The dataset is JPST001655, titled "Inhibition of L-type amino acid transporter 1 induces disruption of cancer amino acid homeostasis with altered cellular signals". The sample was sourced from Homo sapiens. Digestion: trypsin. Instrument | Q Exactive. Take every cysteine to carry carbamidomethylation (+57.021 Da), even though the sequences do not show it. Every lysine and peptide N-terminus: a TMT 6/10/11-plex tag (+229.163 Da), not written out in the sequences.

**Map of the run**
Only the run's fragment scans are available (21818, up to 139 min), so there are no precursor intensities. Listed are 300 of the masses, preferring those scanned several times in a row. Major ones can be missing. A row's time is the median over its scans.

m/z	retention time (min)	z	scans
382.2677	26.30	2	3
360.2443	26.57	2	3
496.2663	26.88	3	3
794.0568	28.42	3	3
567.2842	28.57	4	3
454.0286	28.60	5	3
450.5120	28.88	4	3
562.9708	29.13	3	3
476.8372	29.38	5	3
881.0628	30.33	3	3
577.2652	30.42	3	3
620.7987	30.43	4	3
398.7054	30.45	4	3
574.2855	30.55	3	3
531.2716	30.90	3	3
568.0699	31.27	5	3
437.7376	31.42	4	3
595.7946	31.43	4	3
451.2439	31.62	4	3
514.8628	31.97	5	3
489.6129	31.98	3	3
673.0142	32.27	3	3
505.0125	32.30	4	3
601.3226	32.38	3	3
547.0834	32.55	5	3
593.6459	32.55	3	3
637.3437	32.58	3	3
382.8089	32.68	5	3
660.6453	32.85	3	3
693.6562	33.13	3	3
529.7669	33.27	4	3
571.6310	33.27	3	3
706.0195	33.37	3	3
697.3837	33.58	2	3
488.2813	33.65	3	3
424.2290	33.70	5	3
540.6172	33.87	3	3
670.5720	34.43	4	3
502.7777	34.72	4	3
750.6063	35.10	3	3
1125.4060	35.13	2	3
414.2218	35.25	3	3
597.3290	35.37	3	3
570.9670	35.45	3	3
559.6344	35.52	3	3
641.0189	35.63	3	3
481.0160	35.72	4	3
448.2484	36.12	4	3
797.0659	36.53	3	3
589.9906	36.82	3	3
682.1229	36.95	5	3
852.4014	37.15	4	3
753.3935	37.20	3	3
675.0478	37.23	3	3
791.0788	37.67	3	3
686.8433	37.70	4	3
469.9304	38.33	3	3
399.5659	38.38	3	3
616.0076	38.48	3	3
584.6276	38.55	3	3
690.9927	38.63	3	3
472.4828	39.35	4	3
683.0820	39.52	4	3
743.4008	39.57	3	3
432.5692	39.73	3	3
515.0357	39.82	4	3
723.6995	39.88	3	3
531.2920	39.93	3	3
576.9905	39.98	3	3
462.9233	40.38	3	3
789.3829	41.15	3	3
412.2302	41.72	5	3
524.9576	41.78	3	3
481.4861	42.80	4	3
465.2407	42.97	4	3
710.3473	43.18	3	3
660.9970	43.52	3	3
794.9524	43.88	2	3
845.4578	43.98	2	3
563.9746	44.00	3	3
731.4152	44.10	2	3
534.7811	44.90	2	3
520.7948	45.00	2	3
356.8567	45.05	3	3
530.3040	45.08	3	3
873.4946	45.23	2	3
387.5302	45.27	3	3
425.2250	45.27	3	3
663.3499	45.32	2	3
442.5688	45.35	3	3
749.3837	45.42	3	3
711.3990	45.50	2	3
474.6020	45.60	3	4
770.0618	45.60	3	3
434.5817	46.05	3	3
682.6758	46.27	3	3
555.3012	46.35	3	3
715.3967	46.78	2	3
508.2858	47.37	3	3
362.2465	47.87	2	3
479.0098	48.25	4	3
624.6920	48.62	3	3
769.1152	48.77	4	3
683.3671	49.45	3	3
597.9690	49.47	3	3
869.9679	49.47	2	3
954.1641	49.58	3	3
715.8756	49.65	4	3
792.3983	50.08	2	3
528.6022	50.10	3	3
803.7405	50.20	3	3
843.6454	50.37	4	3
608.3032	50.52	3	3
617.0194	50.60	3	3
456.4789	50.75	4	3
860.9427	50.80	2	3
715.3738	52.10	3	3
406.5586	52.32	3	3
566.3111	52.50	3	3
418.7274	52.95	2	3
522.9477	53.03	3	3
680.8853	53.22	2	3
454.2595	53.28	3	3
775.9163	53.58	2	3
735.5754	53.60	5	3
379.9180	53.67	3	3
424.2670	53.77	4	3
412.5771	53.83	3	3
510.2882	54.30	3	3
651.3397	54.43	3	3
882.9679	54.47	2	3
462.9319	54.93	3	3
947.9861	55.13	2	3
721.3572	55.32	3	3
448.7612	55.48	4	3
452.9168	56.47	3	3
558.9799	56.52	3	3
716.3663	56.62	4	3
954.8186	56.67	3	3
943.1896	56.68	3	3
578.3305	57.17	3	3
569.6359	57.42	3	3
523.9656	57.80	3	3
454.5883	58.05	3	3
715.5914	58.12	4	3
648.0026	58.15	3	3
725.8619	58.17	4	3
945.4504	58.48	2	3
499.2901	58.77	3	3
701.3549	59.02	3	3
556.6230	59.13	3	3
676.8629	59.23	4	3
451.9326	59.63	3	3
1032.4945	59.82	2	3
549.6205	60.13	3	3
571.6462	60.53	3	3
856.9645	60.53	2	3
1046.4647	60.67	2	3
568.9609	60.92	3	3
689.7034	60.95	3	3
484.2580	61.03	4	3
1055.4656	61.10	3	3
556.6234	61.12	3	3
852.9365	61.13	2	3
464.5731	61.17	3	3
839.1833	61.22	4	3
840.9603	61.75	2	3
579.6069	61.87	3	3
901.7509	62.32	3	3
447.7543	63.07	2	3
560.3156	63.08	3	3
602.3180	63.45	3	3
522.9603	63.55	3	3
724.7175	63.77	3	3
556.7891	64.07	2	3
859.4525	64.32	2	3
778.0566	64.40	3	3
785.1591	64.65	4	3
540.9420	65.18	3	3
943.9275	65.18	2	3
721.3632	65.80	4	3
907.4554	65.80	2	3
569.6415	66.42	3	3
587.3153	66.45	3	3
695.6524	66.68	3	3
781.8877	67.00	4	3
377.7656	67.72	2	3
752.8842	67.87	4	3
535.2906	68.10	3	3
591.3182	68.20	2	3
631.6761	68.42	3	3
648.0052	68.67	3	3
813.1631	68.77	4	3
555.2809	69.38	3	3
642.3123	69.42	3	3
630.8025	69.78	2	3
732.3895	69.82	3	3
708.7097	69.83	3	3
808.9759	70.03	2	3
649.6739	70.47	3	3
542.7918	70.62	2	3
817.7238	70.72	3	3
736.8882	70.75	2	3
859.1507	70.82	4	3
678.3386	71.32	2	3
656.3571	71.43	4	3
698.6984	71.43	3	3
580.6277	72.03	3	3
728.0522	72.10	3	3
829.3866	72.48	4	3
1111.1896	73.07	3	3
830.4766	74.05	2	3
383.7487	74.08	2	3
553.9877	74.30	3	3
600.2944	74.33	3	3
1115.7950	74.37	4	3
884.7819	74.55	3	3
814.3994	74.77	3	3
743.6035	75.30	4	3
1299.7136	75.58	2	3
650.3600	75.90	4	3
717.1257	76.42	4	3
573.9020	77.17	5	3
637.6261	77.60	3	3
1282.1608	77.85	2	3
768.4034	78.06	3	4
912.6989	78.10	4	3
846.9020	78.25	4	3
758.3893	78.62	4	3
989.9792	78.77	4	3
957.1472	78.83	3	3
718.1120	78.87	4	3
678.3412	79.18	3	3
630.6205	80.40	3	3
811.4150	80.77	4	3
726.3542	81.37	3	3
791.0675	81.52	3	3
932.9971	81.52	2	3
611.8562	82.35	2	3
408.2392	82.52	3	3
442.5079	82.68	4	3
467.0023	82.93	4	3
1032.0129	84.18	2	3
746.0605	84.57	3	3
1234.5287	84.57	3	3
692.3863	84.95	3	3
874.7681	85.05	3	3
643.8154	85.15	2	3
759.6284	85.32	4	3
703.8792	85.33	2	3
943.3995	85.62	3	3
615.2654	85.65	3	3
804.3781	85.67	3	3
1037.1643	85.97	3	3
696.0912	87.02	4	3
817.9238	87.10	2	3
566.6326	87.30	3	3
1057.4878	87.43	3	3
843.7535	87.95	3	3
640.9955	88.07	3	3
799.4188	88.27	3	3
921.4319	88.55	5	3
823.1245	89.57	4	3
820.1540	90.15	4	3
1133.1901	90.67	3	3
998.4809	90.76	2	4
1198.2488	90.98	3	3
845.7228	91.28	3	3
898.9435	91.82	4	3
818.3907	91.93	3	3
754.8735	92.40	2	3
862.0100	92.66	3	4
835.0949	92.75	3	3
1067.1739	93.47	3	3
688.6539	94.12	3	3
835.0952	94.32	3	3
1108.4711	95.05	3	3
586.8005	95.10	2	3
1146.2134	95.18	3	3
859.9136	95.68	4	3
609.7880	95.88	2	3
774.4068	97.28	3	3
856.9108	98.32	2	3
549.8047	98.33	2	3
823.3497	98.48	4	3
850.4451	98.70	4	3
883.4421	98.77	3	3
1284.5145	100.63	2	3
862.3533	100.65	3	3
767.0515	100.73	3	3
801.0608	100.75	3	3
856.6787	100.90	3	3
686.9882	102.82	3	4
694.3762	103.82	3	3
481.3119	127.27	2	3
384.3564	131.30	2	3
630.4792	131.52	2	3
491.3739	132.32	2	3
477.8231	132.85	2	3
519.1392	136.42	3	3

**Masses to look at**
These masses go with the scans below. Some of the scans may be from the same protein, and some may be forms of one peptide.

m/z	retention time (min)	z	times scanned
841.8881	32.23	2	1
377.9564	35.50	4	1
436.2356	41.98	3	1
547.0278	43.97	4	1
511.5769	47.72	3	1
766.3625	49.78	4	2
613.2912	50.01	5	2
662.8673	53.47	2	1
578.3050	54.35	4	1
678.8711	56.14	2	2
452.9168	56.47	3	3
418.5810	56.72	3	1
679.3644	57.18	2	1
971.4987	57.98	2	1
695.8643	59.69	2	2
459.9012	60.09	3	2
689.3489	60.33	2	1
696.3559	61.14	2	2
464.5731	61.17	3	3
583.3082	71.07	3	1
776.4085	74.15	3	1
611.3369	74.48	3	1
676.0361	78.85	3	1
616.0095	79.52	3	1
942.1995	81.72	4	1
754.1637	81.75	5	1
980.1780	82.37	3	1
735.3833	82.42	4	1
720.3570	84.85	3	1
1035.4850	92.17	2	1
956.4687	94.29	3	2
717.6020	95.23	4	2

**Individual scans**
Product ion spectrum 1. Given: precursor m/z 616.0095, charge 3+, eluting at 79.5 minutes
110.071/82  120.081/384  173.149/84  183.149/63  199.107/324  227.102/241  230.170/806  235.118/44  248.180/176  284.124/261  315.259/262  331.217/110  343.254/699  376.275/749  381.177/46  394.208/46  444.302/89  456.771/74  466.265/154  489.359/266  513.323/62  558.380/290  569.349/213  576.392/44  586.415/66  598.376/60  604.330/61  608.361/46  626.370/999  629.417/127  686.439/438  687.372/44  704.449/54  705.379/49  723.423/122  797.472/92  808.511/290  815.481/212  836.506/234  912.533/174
Peak identities:
376.275 y1
489.359 y2
343.254 b1
569.349 b3
626.370 b4
723.423 b5
836.506 b6
558.380 y3-H3PO4
629.417 y4-H3PO4
686.439 y5-H3PO4
815.481 y6-H3PO4
912.533 y7-H3PO4
456.771 y7-H3PO4^2+
608.361 b4-H2O
315.259 a1
598.376 a4
808.511 a6
199.107 int PE-CO
227.102 int PE
284.124 int PEG
381.177 int PEGP
230.170 whole tag
Possible peptides: {"LPEGPLPEGAS[Phospho]LK": "99%"}

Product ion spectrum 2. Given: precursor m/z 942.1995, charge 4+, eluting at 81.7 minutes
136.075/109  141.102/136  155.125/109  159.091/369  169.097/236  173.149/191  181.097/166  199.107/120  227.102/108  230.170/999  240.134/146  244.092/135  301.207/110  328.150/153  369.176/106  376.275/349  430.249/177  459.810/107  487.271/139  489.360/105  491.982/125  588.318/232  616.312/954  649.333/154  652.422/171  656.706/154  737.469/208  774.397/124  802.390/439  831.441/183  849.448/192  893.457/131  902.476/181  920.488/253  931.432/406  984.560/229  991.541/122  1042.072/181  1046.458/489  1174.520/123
Peak identities:
376.275 y1
459.810 y4^2+
301.207 b1
430.249 b2
487.271 b3
616.312 b4
802.390 b5
931.432 b6
1046.458 b7
1174.520 b8
737.469 y7-H3PO4^2+
588.318 a4
774.397 a5
244.092 int DQ
136.075 imm Y
159.091 imm W
230.170 whole tag
Possible peptides: {"AEGEWEDQEALDYFS[Phospho]DKES[Phospho]GKQK": "50%", "AEGEWEDQEALDY[Phospho]FSDKES[Phospho]GKQK": "45%"}

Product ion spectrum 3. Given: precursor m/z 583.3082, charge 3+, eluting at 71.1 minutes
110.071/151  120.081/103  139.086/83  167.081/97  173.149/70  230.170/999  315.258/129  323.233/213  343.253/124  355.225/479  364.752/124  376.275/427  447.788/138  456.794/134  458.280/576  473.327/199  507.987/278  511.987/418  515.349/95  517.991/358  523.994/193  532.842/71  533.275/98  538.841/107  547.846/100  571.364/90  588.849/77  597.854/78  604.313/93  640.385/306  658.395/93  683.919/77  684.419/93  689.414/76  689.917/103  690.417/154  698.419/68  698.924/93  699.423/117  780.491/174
Peak identities:
376.275 y1
323.233 y3^2+
343.253 b1
458.280 b2
571.364 b3
515.349 y2-NH3
364.752 y4-H3PO4^2+
456.794 y6-H3PO4^2+
640.385 b4-H3PO4
315.258 a1
230.170 whole tag
Possible peptides: {"IDIS[Phospho]PST[Phospho]LRK": "60%", "IDISPS[Phospho]T[Phospho]LRK": "10%", "IDIS[Phospho]PS[Phospho]TLRK": "5%", "something else": "25%"}

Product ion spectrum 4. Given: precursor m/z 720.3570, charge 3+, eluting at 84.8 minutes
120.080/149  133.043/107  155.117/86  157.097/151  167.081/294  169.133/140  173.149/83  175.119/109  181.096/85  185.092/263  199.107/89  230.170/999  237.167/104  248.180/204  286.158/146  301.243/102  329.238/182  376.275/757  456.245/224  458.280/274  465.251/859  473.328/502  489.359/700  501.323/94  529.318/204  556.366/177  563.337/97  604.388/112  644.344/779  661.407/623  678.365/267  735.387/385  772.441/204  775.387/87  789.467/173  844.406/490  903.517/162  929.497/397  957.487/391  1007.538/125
Peak identities:
376.275 y1
489.359 y2
604.388 y3
661.407 y4
789.467 y5
1007.538 y7
329.238 b1
458.280 b2
529.318 b3
644.344 b4
775.387 b5
772.441 y5-NH3
844.406 b6-H3PO4
957.487 b7-H3PO4
301.243 a1
501.323 a3
157.097 int PS-CO
167.081 int PS-H2O
185.092 int PS
230.170 whole tag
Possible peptides: {"VEADMS[Phospho]LPSMQGDLK": "99%"}

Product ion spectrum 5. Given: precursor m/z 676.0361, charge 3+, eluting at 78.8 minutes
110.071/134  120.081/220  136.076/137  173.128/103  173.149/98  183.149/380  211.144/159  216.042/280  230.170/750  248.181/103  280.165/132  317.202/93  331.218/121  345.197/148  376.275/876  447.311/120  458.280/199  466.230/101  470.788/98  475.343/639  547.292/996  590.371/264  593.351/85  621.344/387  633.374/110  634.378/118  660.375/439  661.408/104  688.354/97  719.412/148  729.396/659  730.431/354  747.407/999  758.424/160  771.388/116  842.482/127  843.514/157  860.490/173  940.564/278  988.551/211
Peak identities:
376.275 y1
475.343 y2
590.371 y3
661.408 y4
331.218 b1
547.292 b3
660.375 b4
747.407 b5
860.490 b6
988.551 b7
730.431 y5-H3PO4
843.514 y6-H3PO4
940.564 y7-H3PO4
470.788 y7-H3PO4^2+
729.396 b5-H2O
842.482 b6-H2O
719.412 a5
183.149 int PL-CO
211.144 int PL
230.170 whole tag
Possible peptides: {"TTDLSIQPLS[Phospho]ADVK": "99%"}

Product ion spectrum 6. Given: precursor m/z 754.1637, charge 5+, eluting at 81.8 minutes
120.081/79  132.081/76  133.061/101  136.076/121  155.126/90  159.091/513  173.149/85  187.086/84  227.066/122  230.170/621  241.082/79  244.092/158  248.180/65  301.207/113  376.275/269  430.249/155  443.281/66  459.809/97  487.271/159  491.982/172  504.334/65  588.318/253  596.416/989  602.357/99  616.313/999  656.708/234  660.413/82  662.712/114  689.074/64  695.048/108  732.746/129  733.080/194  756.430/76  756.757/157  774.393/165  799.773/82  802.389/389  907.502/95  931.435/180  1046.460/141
Peak identities:
376.275 y1
504.334 y2
459.809 y4^2+
656.708 y20^5+
301.207 b1
430.249 b2
487.271 b3
616.313 b4
802.389 b5
931.435 b6
1046.460 b7
588.318 a4
774.393 a5
244.092 int DQ
120.081 imm F
136.076 imm Y
159.091 imm W
230.170 whole tag
Possible peptides: {"AEGEWEDQEALDYFS[Phospho]DKES[Phospho]GKQK at M+1": "40%", "AEGEWEDQEALDY[Phospho]FS[Phospho]DKESGKQK at M+1": "25%", "AEGEWEDQEALDY[Phospho]FSDKES[Phospho]GKQK at M+1": "25%"}

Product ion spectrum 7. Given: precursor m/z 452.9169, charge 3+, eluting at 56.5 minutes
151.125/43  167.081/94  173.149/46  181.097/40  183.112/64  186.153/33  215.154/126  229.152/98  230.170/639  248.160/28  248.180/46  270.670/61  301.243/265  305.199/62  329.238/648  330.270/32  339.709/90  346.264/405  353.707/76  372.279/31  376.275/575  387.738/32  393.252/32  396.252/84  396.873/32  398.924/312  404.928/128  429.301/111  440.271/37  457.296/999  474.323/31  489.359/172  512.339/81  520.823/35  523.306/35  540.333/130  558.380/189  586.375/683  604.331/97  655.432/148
Peak identities:
376.275 y1
489.359 y2
329.238 b1
457.296 b2
604.331 b3
558.380 y3-H3PO4
655.432 y4-H3PO4
440.271 b2-NH3
540.333 b3-CH4SO
301.243 a1
429.301 a2
230.170 whole tag
Possible peptides: {"VQM[Oxidation]PS[Phospho]LK": "99%"}

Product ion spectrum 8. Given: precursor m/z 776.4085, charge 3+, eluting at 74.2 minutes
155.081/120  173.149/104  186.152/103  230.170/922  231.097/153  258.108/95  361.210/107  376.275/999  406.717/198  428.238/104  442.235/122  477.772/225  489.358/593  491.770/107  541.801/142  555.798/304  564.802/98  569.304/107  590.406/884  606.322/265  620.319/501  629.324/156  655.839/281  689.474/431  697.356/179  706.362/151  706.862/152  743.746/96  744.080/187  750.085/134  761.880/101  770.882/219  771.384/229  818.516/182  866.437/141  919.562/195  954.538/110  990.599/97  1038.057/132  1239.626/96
Peak identities:
376.275 y1
489.358 y2
590.406 y3
689.474 y4
818.516 y5
919.562 y6
990.599 y7
361.210 b1
406.717 b5-H3PO4^2+
442.235 b6-H3PO4^2+
491.770 b7-H3PO4^2+
555.798 b8-H3PO4^2+
1239.626 b9-H3PO4
620.319 b9-H3PO4^2+
655.839 b10-H3PO4^2+
706.362 b11-H3PO4^2+
770.882 b12-H3PO4^2+
743.746 p-H3PO4^3+
231.097 int TE
258.108 int QE
230.170 whole tag
706.862 b11-H3PO4^2+ isotope
744.080 p-H3PO4^3+ isotope
771.384 b12-H3PO4^2+ isotope
Possible peptides: {"MS[Phospho]RPEAVQEATEVTLK": "99%"}

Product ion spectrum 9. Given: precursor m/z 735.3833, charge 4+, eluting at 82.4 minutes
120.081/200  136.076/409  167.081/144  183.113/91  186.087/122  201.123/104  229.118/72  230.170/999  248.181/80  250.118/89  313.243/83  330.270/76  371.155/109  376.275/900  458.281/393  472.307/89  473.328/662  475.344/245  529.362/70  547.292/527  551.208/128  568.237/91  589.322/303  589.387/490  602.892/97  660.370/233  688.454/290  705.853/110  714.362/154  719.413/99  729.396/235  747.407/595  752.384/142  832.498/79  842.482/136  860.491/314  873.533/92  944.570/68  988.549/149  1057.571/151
Peak identities:
376.275 y1
475.344 y2
589.387 y3
688.454 y4
873.533 y6
944.570 y7
547.292 b3
660.370 b4
747.407 b5
860.491 b6
988.549 b7
729.396 b5-H2O
842.482 b6-H2O
1057.571 b8-H3PO4
719.413 a5
832.498 a6
183.113 int LS-H2O
186.087 int GQ
201.123 int LS
229.118 int DL
371.155 int PSAD
230.170 whole tag
Possible peptides: {"TTDLSIQS[Phospho]PSADLEVQAGQVNVK": "90%", "TTDLSIQSPS[Phospho]ADLEVQAGQVNVK": "5%"}

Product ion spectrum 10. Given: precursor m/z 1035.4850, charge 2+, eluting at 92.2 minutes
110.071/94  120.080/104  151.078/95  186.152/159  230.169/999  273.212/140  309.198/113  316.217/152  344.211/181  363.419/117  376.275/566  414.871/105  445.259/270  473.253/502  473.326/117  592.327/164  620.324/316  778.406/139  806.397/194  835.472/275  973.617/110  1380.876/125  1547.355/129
Peak identities:
376.275 y1
835.472 y6
344.211 b1
473.253 b2
620.324 b3
806.397 b4
316.217 a1
445.259 a2
592.327 a3
778.406 a4
120.080 imm F
230.169 whole tag
Possible peptides: {"NEFWFS[Phospho]DGSLSDK": "95%"}

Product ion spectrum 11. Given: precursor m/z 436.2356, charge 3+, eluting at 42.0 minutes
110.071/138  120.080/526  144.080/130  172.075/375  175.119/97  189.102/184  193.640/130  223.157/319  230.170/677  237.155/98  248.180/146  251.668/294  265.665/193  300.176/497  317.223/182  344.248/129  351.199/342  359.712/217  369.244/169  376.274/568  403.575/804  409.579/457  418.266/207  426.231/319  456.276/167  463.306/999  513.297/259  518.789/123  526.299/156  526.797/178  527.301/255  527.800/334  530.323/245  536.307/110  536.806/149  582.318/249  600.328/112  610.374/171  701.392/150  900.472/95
Peak identities:
376.274 y1
463.306 y2
610.374 y3
193.640 b1^2+
237.155 b2^2+
530.323 b3
265.665 b3^2+
456.276 b2-NH3
513.297 b3-NH3
300.176 b4-H3PO4^2+
403.575 p-H3PO4^3+
120.080 imm F
230.170 whole tag
Possible peptides: {"RSGS[Phospho]FSK": "98%"}

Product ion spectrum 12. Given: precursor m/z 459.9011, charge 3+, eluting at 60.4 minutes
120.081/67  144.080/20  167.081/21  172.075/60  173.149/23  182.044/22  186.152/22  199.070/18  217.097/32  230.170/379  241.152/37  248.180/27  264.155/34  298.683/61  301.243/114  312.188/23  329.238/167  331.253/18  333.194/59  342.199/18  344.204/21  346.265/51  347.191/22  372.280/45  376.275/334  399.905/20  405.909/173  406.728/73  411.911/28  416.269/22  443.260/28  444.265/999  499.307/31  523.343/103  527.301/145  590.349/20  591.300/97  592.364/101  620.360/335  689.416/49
Peak identities:
376.275 y1
523.343 y2
329.238 b1
444.265 b2
591.300 b3
592.364 y3-H3PO4
689.416 y4-H3PO4
527.301 b3-CH4SO
301.243 a1
416.269 a2
120.081 imm F
230.170 whole tag
Possible peptides: {"VDM[Oxidation]PS[Phospho]FK": "99%"}

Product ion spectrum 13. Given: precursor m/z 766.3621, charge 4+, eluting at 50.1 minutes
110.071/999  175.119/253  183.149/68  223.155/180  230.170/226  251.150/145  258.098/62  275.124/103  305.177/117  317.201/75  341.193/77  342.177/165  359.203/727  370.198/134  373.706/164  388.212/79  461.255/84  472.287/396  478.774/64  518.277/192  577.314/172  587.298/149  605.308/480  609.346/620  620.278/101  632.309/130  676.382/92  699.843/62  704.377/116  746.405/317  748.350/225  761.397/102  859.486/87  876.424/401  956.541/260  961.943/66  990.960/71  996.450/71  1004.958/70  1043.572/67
Peak identities:
175.119 y1
359.203 y3
472.287 y4
609.346 y5
305.177 y5^2+
746.405 y6
373.706 y6^2+
859.486 y7
956.541 y8
478.774 y8^2+
1043.572 y9
317.201 b1
461.255 b3
518.277 b4
605.308 b5
704.377 b6
761.397 b7
876.424 b8
341.193 y3-H2O
342.177 y3-NH3
587.298 b5-H2O
748.350 b14-H3PO4^2+
1004.958 b19-H3PO4^2+
577.314 a5
676.382 a6
223.155 int IH-CO
251.150 int IH
275.124 int HH
388.212 int IHH
110.071 imm H
230.170 whole tag
Possible peptides: {"SGSGSVGN[Deamidated]GS[Phospho]SRYSPSQNSPIHHIPSR": "90%"}

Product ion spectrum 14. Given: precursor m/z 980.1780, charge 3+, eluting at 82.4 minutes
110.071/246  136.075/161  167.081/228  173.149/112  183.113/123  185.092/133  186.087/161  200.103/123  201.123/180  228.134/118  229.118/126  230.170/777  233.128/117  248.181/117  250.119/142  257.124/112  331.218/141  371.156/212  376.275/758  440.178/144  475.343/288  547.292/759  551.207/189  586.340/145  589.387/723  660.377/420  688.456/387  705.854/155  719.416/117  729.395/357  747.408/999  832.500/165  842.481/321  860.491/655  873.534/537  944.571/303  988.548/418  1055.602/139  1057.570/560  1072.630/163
The same neutral mass as scan 9, in a different charge state and at about the same time. Recurring here: scan 9's b6, b7, y1, y2, y3, y4, y6 and y7.
Peak identities:
376.275 y1
475.343 y2
589.387 y3
688.456 y4
873.534 y6
944.571 y7
1072.630 y8
331.218 b1
547.292 b3
660.377 b4
747.408 b5
860.491 b6
988.548 b7
1055.602 y8-NH3
729.395 b5-H2O
842.481 b6-H2O
1057.570 b8-H3PO4
719.416 a5
832.500 a6
167.081 int PS-H2O
183.113 int LS-H2O
185.092 int PS
186.087 int GQ
200.103 int QA
201.123 int LS
228.134 int VQ
229.118 int DL
257.124 int QAG
371.156 int PSAD
230.170 whole tag
Possible peptides: {"TTDLSIQS[Phospho]PSADLEVQAGQVNVK": "95%"}

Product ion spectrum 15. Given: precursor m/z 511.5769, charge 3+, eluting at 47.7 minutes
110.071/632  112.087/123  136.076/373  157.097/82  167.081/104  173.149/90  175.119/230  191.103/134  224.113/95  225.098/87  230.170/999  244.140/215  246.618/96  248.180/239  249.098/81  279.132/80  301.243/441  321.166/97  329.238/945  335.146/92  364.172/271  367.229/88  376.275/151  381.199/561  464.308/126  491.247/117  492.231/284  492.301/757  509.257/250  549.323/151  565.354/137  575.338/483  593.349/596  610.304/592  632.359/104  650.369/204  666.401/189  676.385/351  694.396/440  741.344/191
Peak identities:
175.119 y1
329.238 b1
492.301 b2
593.349 b3
694.396 b4
244.140 y2-H3PO4
381.199 y3-H3PO4
191.103 y3-H3PO4^2+
509.257 y4-H3PO4
610.304 y5-H3PO4
741.344 y6-H3PO4
575.338 b3-H2O
676.385 b4-H2O
301.243 a1
464.308 a2
565.354 a3
666.401 a4
110.071 imm H
112.087 imm R-NH3
136.076 imm Y
230.170 whole tag
Possible peptides: {"VYTTMTQHS[Phospho]R": "99%"}

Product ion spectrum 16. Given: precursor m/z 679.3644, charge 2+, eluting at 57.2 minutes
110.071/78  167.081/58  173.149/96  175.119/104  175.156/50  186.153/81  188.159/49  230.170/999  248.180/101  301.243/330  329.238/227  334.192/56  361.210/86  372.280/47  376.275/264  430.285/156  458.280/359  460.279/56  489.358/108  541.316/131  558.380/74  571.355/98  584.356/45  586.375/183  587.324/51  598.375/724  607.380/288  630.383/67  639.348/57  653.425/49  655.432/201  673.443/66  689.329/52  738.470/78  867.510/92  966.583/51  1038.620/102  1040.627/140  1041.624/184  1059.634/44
Peak identities:
376.275 y1
489.358 y2
329.238 b1
458.280 b2
558.380 y3-H3PO4
655.432 y4-H3PO4
541.316 b3-CH4SO
301.243 a1
430.285 a2
630.383 p-H3PO4^2+
230.170 whole tag
Possible peptides: {"VEM[Oxidation]PS[Phospho]LK": "99%"}

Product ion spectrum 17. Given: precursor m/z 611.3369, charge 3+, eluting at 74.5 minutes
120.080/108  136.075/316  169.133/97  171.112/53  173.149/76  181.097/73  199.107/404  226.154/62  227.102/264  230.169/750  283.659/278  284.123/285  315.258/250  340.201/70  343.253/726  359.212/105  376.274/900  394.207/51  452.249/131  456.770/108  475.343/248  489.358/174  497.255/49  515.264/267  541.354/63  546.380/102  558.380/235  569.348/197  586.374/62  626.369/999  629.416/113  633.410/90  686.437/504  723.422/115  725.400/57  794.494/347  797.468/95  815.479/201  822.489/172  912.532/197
Peak identities:
376.274 y1
489.358 y2
497.255 y12^3+
343.253 b1
569.348 b3
626.369 b4
723.422 b5
822.489 b6
558.380 y3-H3PO4
629.416 y4-H3PO4
686.437 y5-H3PO4
815.479 y6-H3PO4
912.532 y7-H3PO4
456.770 y7-H3PO4^2+
315.258 a1
541.354 a3
794.494 a6
199.107 int PE-CO
227.102 int PE
284.123 int PEG
230.169 whole tag
Possible peptides: {"LPEGPVPEGAS[Phospho]LK": "99%"}

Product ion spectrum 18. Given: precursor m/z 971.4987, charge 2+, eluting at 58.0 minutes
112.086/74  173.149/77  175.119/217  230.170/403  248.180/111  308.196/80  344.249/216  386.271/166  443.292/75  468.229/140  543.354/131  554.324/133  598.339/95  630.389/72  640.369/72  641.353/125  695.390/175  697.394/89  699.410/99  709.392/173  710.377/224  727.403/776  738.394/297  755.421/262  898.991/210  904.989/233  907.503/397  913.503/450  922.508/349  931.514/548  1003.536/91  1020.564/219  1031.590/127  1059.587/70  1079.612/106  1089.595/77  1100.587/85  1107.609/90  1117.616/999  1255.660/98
Peak identities:
175.119 y1
755.421 y6
1020.564 y9
1117.616 y10
386.271 b1
443.292 b2
738.394 y6-NH3
1003.536 y9-NH3
1100.587 y10-NH3
554.324 b3-NH3
640.369 b4-H2O
641.353 b4-NH3
727.403 b5-H3PO4
1089.595 b9-H3PO4
543.354 a3
922.508 p-H3PO4^2+
308.196 int PPI
468.229 int PPIC
112.086 imm R-NH3
230.170 whole tag
Possible peptides: {"RGQSS[Phospho]PPPAPPICLR": "65%", "RGQS[Phospho]SPPPAPPICLR": "25%"}

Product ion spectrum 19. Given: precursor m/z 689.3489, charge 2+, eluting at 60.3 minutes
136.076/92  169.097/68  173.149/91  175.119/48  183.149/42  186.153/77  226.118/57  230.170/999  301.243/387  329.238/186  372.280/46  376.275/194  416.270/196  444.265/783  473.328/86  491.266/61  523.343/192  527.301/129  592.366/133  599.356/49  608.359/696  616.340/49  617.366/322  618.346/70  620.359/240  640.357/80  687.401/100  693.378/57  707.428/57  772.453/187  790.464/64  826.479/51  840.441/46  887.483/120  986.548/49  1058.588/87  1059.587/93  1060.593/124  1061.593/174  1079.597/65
Same neutral mass as scan 12, at another charge and at about the same time. Shared peaks include scan 12's b1, b2, y1 and y2.
Peak identities:
376.275 y1
523.343 y2
329.238 b1
444.265 b2
592.366 y3-H3PO4
527.301 b3-CH4SO
301.243 a1
416.270 a2
640.357 p-H3PO4^2+
230.170 whole tag
Possible peptides: {"VDM[Oxidation]PS[Phospho]FK": "99%"}

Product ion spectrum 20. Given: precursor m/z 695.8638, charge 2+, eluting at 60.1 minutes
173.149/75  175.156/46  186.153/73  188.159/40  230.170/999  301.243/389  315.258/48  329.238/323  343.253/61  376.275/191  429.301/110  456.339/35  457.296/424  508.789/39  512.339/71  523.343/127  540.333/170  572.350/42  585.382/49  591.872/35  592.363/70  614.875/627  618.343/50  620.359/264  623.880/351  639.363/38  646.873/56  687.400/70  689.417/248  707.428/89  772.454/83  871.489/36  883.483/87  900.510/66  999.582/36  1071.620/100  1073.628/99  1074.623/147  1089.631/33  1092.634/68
Peak identities:
376.275 y1
523.343 y2
329.238 b1
457.296 b2
592.363 y3-H3PO4
689.417 y4-H3PO4
540.333 b3-CH4SO
301.243 a1
429.301 a2
646.873 p-H3PO4^2+
230.170 whole tag
Possible peptides: {"VQM[Oxidation]PS[Phospho]FK": "99%"}

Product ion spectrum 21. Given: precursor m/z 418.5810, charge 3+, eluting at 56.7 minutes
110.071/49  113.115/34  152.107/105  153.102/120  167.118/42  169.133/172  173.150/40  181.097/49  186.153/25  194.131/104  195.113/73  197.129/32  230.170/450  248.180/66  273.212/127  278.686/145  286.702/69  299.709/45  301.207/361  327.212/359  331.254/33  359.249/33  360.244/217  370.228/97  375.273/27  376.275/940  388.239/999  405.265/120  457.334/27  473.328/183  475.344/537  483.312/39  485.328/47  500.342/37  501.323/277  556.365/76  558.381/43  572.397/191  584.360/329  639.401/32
Peak identities:
376.275 y1
475.344 y2
572.397 y3
286.702 y3^2+
301.207 b1
388.239 b2
501.323 b3
359.249 y1-NH3
457.334 y2-H2O
370.228 b2-H2O
483.312 b3-H2O
584.360 b4-H3PO4
273.212 a1
360.244 a2
473.328 a3
169.133 int PV-CO
197.129 int PV
230.170 whole tag
Possible peptides: {"ASLT[Phospho]PVK": "90%", "ASIT[Phospho]PVK": "10%"}

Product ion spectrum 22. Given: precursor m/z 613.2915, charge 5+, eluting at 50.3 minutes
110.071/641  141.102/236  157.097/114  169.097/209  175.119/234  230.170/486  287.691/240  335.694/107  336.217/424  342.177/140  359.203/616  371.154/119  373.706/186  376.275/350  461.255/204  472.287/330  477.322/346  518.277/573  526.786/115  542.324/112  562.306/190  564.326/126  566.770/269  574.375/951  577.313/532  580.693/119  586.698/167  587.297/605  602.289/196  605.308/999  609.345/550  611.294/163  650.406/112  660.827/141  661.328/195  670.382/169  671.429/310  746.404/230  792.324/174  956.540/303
Peak identities:
175.119 y1
359.203 y3
472.287 y4
609.345 y5
746.404 y6
373.706 y6^2+
956.540 y8
461.255 b3
518.277 b4
605.308 b5
342.177 y3-NH3
587.297 b5-H2O
577.313 a5
157.097 int VG
110.071 imm H
230.170 whole tag
Possible peptides: {"SGSGSVGN[Deamidated]GS[Phospho]SRYSPSQNSPIHHIPSR": "25%", "SGSGSVGNGSSRYSPSQNS[Phospho]PIHHIPSR at M+1": "25%", "SGSGSVGNGSSRYS[Phospho]PSQNSPIHHIPSR at M+1": "10%", "SGSGSVGNGSSRYSPS[Phospho]QNSPIHHIPSR at M+1": "10%", "something else": "30%"}

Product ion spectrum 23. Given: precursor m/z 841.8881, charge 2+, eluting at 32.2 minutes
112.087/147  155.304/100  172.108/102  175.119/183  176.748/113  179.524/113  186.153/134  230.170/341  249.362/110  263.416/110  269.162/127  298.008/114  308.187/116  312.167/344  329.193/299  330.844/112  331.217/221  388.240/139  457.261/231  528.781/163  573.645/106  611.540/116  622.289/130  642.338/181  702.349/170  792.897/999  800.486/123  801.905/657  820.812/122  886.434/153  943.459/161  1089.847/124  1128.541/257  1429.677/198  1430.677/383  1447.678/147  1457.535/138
Peak identities:
175.119 y1
329.193 y3
702.349 y7
886.434 y9
943.459 y10
1128.541 y12
331.217 b1
388.240 b2
312.167 y3-NH3
642.338 b5-H3PO4
792.897 p-H3PO4^2+
112.087 imm R-NH3
230.170 whole tag
Possible peptides: {"TGS[Phospho]GQGPSSTGQPGR": "99%"}

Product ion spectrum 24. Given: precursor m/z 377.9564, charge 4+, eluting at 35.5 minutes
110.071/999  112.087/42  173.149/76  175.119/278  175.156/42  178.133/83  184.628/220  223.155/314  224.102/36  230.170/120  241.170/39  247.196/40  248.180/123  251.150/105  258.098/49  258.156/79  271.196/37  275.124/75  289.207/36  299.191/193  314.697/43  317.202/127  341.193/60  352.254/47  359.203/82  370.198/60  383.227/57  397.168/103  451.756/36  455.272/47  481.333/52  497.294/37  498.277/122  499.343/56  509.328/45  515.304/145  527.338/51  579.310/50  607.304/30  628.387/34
Peak identities:
175.119 y1
515.304 y4
258.156 y4^2+
628.387 y5
314.697 y5^2+
383.227 y6^2+
451.756 y7^2+
397.168 b1
607.304 b3
497.294 y4-H2O
498.277 y4-NH3
509.328 b3-H3PO4
579.310 a3
223.155 int IH-CO
251.150 int IH
275.124 int HH
341.193 int PSR
110.071 imm H
112.087 imm R-NH3
230.170 whole tag
Possible peptides: {"S[Phospho]PIHHIPSRR": "99%"}

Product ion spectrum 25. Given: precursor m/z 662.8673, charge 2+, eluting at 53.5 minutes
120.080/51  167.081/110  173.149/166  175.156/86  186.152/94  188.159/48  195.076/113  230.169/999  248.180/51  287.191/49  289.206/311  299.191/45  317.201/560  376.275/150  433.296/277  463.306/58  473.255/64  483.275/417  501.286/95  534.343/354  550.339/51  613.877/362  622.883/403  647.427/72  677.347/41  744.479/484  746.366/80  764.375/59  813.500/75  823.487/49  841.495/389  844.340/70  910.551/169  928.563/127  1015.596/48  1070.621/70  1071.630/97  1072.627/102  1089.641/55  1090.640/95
Peak identities:
376.275 y1
433.296 y2
534.343 y3
647.427 y4
744.479 y5
317.201 b1
813.500 y6-H3PO4
910.551 y7-H3PO4
483.275 b3-H3PO4
289.206 a1
613.877 p-H3PO4^2+
230.169 whole tag
Possible peptides: {"SPS[Phospho]PLTGK": "95%", "S[Phospho]PSPLTGK": "5%"}

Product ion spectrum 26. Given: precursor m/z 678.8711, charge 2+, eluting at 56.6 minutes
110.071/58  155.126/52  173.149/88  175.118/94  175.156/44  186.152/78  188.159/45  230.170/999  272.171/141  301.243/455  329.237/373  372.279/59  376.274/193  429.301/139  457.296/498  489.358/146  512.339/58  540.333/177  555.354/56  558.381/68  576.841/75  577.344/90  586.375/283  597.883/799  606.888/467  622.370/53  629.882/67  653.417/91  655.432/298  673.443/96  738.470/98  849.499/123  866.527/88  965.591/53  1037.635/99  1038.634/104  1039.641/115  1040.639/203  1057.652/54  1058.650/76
Same neutral mass as scan 7, in a different charge state and at about the same time. Shared peaks include that scan's b1, b2, y1 and y2.
Peak identities:
376.274 y1
489.358 y2
329.237 b1
457.296 b2
558.381 y3-H3PO4
655.432 y4-H3PO4
540.333 b3-CH4SO
301.243 a1
429.301 a2
629.882 p-H3PO4^2+
230.170 whole tag
Possible peptides: {"VQM[Oxidation]PS[Phospho]LK": "99%"}

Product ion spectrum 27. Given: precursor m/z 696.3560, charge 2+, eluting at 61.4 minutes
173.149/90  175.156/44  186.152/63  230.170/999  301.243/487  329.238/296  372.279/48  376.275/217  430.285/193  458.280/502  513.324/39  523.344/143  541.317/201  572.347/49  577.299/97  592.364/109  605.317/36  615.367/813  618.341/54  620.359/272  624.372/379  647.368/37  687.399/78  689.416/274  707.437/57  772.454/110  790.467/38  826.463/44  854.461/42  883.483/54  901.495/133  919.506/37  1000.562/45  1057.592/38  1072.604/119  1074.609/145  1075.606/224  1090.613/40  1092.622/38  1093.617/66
Peak identities:
376.275 y1
523.344 y2
329.238 b1
458.280 b2
605.317 b3
592.364 y3-H3PO4
689.416 y4-H3PO4
541.317 b3-CH4SO
301.243 a1
430.285 a2
647.368 p-H3PO4^2+
230.170 whole tag
Possible peptides: {"VEM[Oxidation]PS[Phospho]FK": "99%"}

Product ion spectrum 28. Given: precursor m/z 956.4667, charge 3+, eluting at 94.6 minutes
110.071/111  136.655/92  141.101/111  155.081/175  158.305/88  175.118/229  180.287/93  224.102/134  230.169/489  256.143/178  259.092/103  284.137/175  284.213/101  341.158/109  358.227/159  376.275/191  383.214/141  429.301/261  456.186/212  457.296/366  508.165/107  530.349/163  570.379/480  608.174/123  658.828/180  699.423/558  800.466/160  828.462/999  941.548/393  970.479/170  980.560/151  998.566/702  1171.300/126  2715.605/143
Peak identities:
175.118 y1
358.227 b2
457.296 b3
570.379 b4
699.423 b5
828.462 b6
941.548 b7
998.566 b8
658.828 y13-H3PO4^2+
980.560 b8-H2O
429.301 a3
800.466 a6
155.081 int GP
256.143 int PW-CO
259.092 int EE
284.137 int PW
341.158 int GPW
456.186 int PWGD
230.169 whole tag
Possible peptides: {"AGVLEELGPWGDS[Phospho]LEETGAATGSRR": "25%", "AGVLEELGPWGDSLEETGAATGS[Phospho]RR": "25%", "AGVLEELGPWGDSLEETGAAT[Phospho]GSRR": "20%", "AGVLEELGPWGDSLEET[Phospho]GAATGSRR": "15%"}

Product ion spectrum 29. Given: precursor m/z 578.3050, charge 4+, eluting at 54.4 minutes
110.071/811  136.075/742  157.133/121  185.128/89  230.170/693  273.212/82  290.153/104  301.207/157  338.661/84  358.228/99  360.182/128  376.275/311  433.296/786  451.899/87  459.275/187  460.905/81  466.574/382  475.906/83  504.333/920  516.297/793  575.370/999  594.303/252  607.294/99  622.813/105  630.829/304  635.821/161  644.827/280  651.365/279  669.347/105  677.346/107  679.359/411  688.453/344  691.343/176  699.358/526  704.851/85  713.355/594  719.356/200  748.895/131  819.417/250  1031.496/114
Peak identities:
376.275 y1
433.296 y2
504.333 y3
575.370 y4
688.453 y5
301.207 b1
358.228 b2
459.275 b3
516.297 b4
679.359 b5
819.417 b7-H3PO4
1031.496 b9-H3PO4
594.303 b10-H3PO4^2+
644.827 b11-H3PO4^2+
713.355 b12-H3PO4^2+
273.212 a1
651.365 a5
157.133 int LA-CO
185.128 int LA
607.294 int PDRTH
110.071 imm H
136.075 imm Y
230.170 whole tag
Possible peptides: {"AGTGYAS[Phospho]PDRTHVLAAGK": "99%"}

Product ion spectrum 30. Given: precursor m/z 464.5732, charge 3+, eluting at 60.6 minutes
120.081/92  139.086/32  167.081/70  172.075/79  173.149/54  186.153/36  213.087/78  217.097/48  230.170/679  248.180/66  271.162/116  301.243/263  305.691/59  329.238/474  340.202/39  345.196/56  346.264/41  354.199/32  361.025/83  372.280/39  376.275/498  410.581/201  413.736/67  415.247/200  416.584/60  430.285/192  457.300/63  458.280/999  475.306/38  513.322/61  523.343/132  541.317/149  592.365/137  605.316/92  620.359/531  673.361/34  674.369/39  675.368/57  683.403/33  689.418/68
Same neutral mass as scan 27, at another charge. Recurring here: scan 27's b1, b2, b3, y1 and y2.
Peak identities:
376.275 y1
523.343 y2
329.238 b1
458.280 b2
605.316 b3
592.365 y3-H3PO4
689.418 y4-H3PO4
541.317 b3-CH4SO
301.243 a1
430.285 a2
120.081 imm F
230.170 whole tag
Possible peptides: {"VEM[Oxidation]PS[Phospho]FK": "99%"}

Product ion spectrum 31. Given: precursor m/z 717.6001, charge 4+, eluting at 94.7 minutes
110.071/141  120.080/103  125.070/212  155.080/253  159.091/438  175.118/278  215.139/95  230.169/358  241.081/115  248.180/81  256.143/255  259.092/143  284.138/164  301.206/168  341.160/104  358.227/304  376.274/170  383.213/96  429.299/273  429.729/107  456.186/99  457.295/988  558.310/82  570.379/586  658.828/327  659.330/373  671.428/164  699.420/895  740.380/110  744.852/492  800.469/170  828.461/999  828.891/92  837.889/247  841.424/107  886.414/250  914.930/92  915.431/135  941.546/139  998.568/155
Peak identities:
175.118 y1
301.206 b1
358.227 b2
457.295 b3
570.379 b4
699.420 b5
828.461 b6
941.546 b7
998.568 b8
558.310 y5-H3PO4
429.729 y9-H3PO4^2+
658.828 y13-H3PO4^2+
744.852 y15-H3PO4^2+
837.889 y16-H3PO4^2+
886.414 y17-H3PO4^2+
914.930 y18-H3PO4^2+
429.299 a3
671.428 a5
800.469 a6
155.080 int GP
241.081 int EE-H2O
256.143 int PW-CO
259.092 int EE
284.138 int PW
341.160 int GPW
456.186 int PWGD
159.091 imm W
230.169 whole tag
659.330 y13-H3PO4^2+ isotope
915.431 y18-H3PO4^2+ isotope
Possible peptides: {"AGVLEELGPWGDSLEETGAATGS[Phospho]RR": "55%", "AGVLEELGPWGDSLEETGAAT[Phospho]GSRR": "35%", "AGVLEELGPWGDSLEET[Phospho]GAATGSRR": "10%"}

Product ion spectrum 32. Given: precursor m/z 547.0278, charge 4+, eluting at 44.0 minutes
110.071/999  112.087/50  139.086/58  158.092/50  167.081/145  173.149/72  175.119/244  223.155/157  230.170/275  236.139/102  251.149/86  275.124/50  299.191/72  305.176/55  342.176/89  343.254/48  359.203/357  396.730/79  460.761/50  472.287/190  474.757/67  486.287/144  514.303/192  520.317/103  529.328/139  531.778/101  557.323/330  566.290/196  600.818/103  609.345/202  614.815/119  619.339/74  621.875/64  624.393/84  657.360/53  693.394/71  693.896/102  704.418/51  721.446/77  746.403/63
Relative to scan 13, the neutral mass is about 877.34 Da lighter. The peaks in common include scan 13's y1, y3, y4, y5, y5^2+ and y6.
Peak identities:
175.119 y1
359.203 y3
472.287 y4
609.345 y5
305.176 y5^2+
746.403 y6
474.757 b6^2+
531.778 b7^2+
158.092 y1-NH3
342.176 y3-NH3
619.339 b3-NH3
566.290 b8-H3PO4^2+
614.815 b9-H3PO4^2+
223.155 int IH-CO
251.149 int IH
275.124 int HH
110.071 imm H
112.087 imm R-NH3
230.170 whole tag
Possible peptides: {"RYSPSQNS[Phospho]PIHHIPSR": "95%"}

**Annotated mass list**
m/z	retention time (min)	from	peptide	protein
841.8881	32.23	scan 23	TGS[Phospho]GQGPSSTGQPGR	AHNAK2
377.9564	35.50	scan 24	S[Phospho]PIHHIPSRR	BCLAF1
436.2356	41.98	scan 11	RSGS[Phospho]FSK	KLC1 (or a close relative)
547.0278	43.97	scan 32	RYSPSQNS[Phospho]PIHHIPSR	BCLAF1
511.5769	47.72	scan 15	VYTTMTQHS[Phospho]R	AHNAK2
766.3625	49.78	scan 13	SGSGSVGN[Deamidated]GS[Phospho]SRYSPSQNSPIHHIPSR	BCLAF1
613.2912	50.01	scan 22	SGSGSVGN[Deamidated]GS[Phospho]SRYSPSQNSPIHHIPSR (only a guess)	BCLAF1, if the peptide is right
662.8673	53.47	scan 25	SPS[Phospho]PLTGK (site uncertain)	SIPA1L2
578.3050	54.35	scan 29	AGTGYAS[Phospho]PDRTHVLAAGK	WDR62
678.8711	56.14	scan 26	VQM[Oxidation]PS[Phospho]LK	AHNAK2
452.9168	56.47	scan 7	VQM[Oxidation]PS[Phospho]LK	AHNAK2
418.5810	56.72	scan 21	ASLT[Phospho]PVK	SETD1B (or a close relative)
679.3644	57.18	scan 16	VEM[Oxidation]PS[Phospho]LK	AHNAK2
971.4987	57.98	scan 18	RGQSS[Phospho]PPPAPPICLR (site uncertain)	WDR62
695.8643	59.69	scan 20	VQM[Oxidation]PS[Phospho]FK	AHNAK2
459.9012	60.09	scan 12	VDM[Oxidation]PS[Phospho]FK	AHNAK2
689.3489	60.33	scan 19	VDM[Oxidation]PS[Phospho]FK	AHNAK2
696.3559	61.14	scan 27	VEM[Oxidation]PS[Phospho]FK	AHNAK2
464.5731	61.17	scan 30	VEM[Oxidation]PS[Phospho]FK	AHNAK2
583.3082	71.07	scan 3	IDIS[Phospho]PST[Phospho]LRK (uncertain)	BCLAF1, if the peptide is right
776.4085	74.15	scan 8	MS[Phospho]RPEAVQEATEVTLK	AHNAK2
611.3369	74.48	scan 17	LPEGPVPEGAS[Phospho]LK	AHNAK2
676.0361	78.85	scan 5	TTDLSIQPLS[Phospho]ADVK	AHNAK2
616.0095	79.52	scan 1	LPEGPLPEGAS[Phospho]LK	AHNAK2
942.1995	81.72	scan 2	AEGEWEDQEALDYFS[Phospho]DKES[Phospho]GKQK (site uncertain)	BCLAF1
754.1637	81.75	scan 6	AEGEWEDQEALDYFS[Phospho]DKES[Phospho]GKQK at M+1 (site uncertain)	BCLAF1
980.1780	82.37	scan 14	TTDLSIQS[Phospho]PSADLEVQAGQVNVK	AHNAK2
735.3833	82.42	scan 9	TTDLSIQS[Phospho]PSADLEVQAGQVNVK (site uncertain)	AHNAK2
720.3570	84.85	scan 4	VEADMS[Phospho]LPSMQGDLK	AHNAK2
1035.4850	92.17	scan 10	NEFWFS[Phospho]DGSLSDK	SIPA1L2
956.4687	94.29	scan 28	AGVLEELGPWGDS[Phospho]LEETGAATGSRR (site uncertain)	AHNAK2
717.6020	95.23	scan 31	AGVLEELGPWGDSLEETGAATGS[Phospho]RR (site uncertain)	AHNAK2

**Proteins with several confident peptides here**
- Scans 1, 4, 5, 7, 8, 9, 12, 14, 15, 16, 17, 19, 20, 23, 26, 27, 28, 30 and 31: 14 peptides of Protein AHNAK2 (AHNAK2, Q8IVF2). These scans cover residues 101-116, 330-344, 353-377, 743-755, 919-925, 1249-1255, 1358-1372, 1579-1585, 1703-1725, 1909-1915, 2074-2080, 2198-2211, 4036-4048 and 5534-5543 of its 5795 residues.
- Scans 2, 6, 13, 24 and 32: 4 peptides of Bcl-2-associated transcription factor 1 (BCLAF1, Q9NYF8). These scans cover residues 272-299 and 371-393 of its 920 residues. Scans 3 and 22 may belong here too.
- Scans 10 and 25: 2 peptides of Signal-induced proliferation-associated 1-like protein 2 (SIPA1L2, Q9P2F8). These scans cover residues 1544-1556 and 1650-1657 of its 1722 residues.
- Scans 18 and 29: 2 peptides of WD repeat-containing protein 62 (WDR62, O43379). These scans cover residues 29-43 and 1138-1155 of its 1518 residues.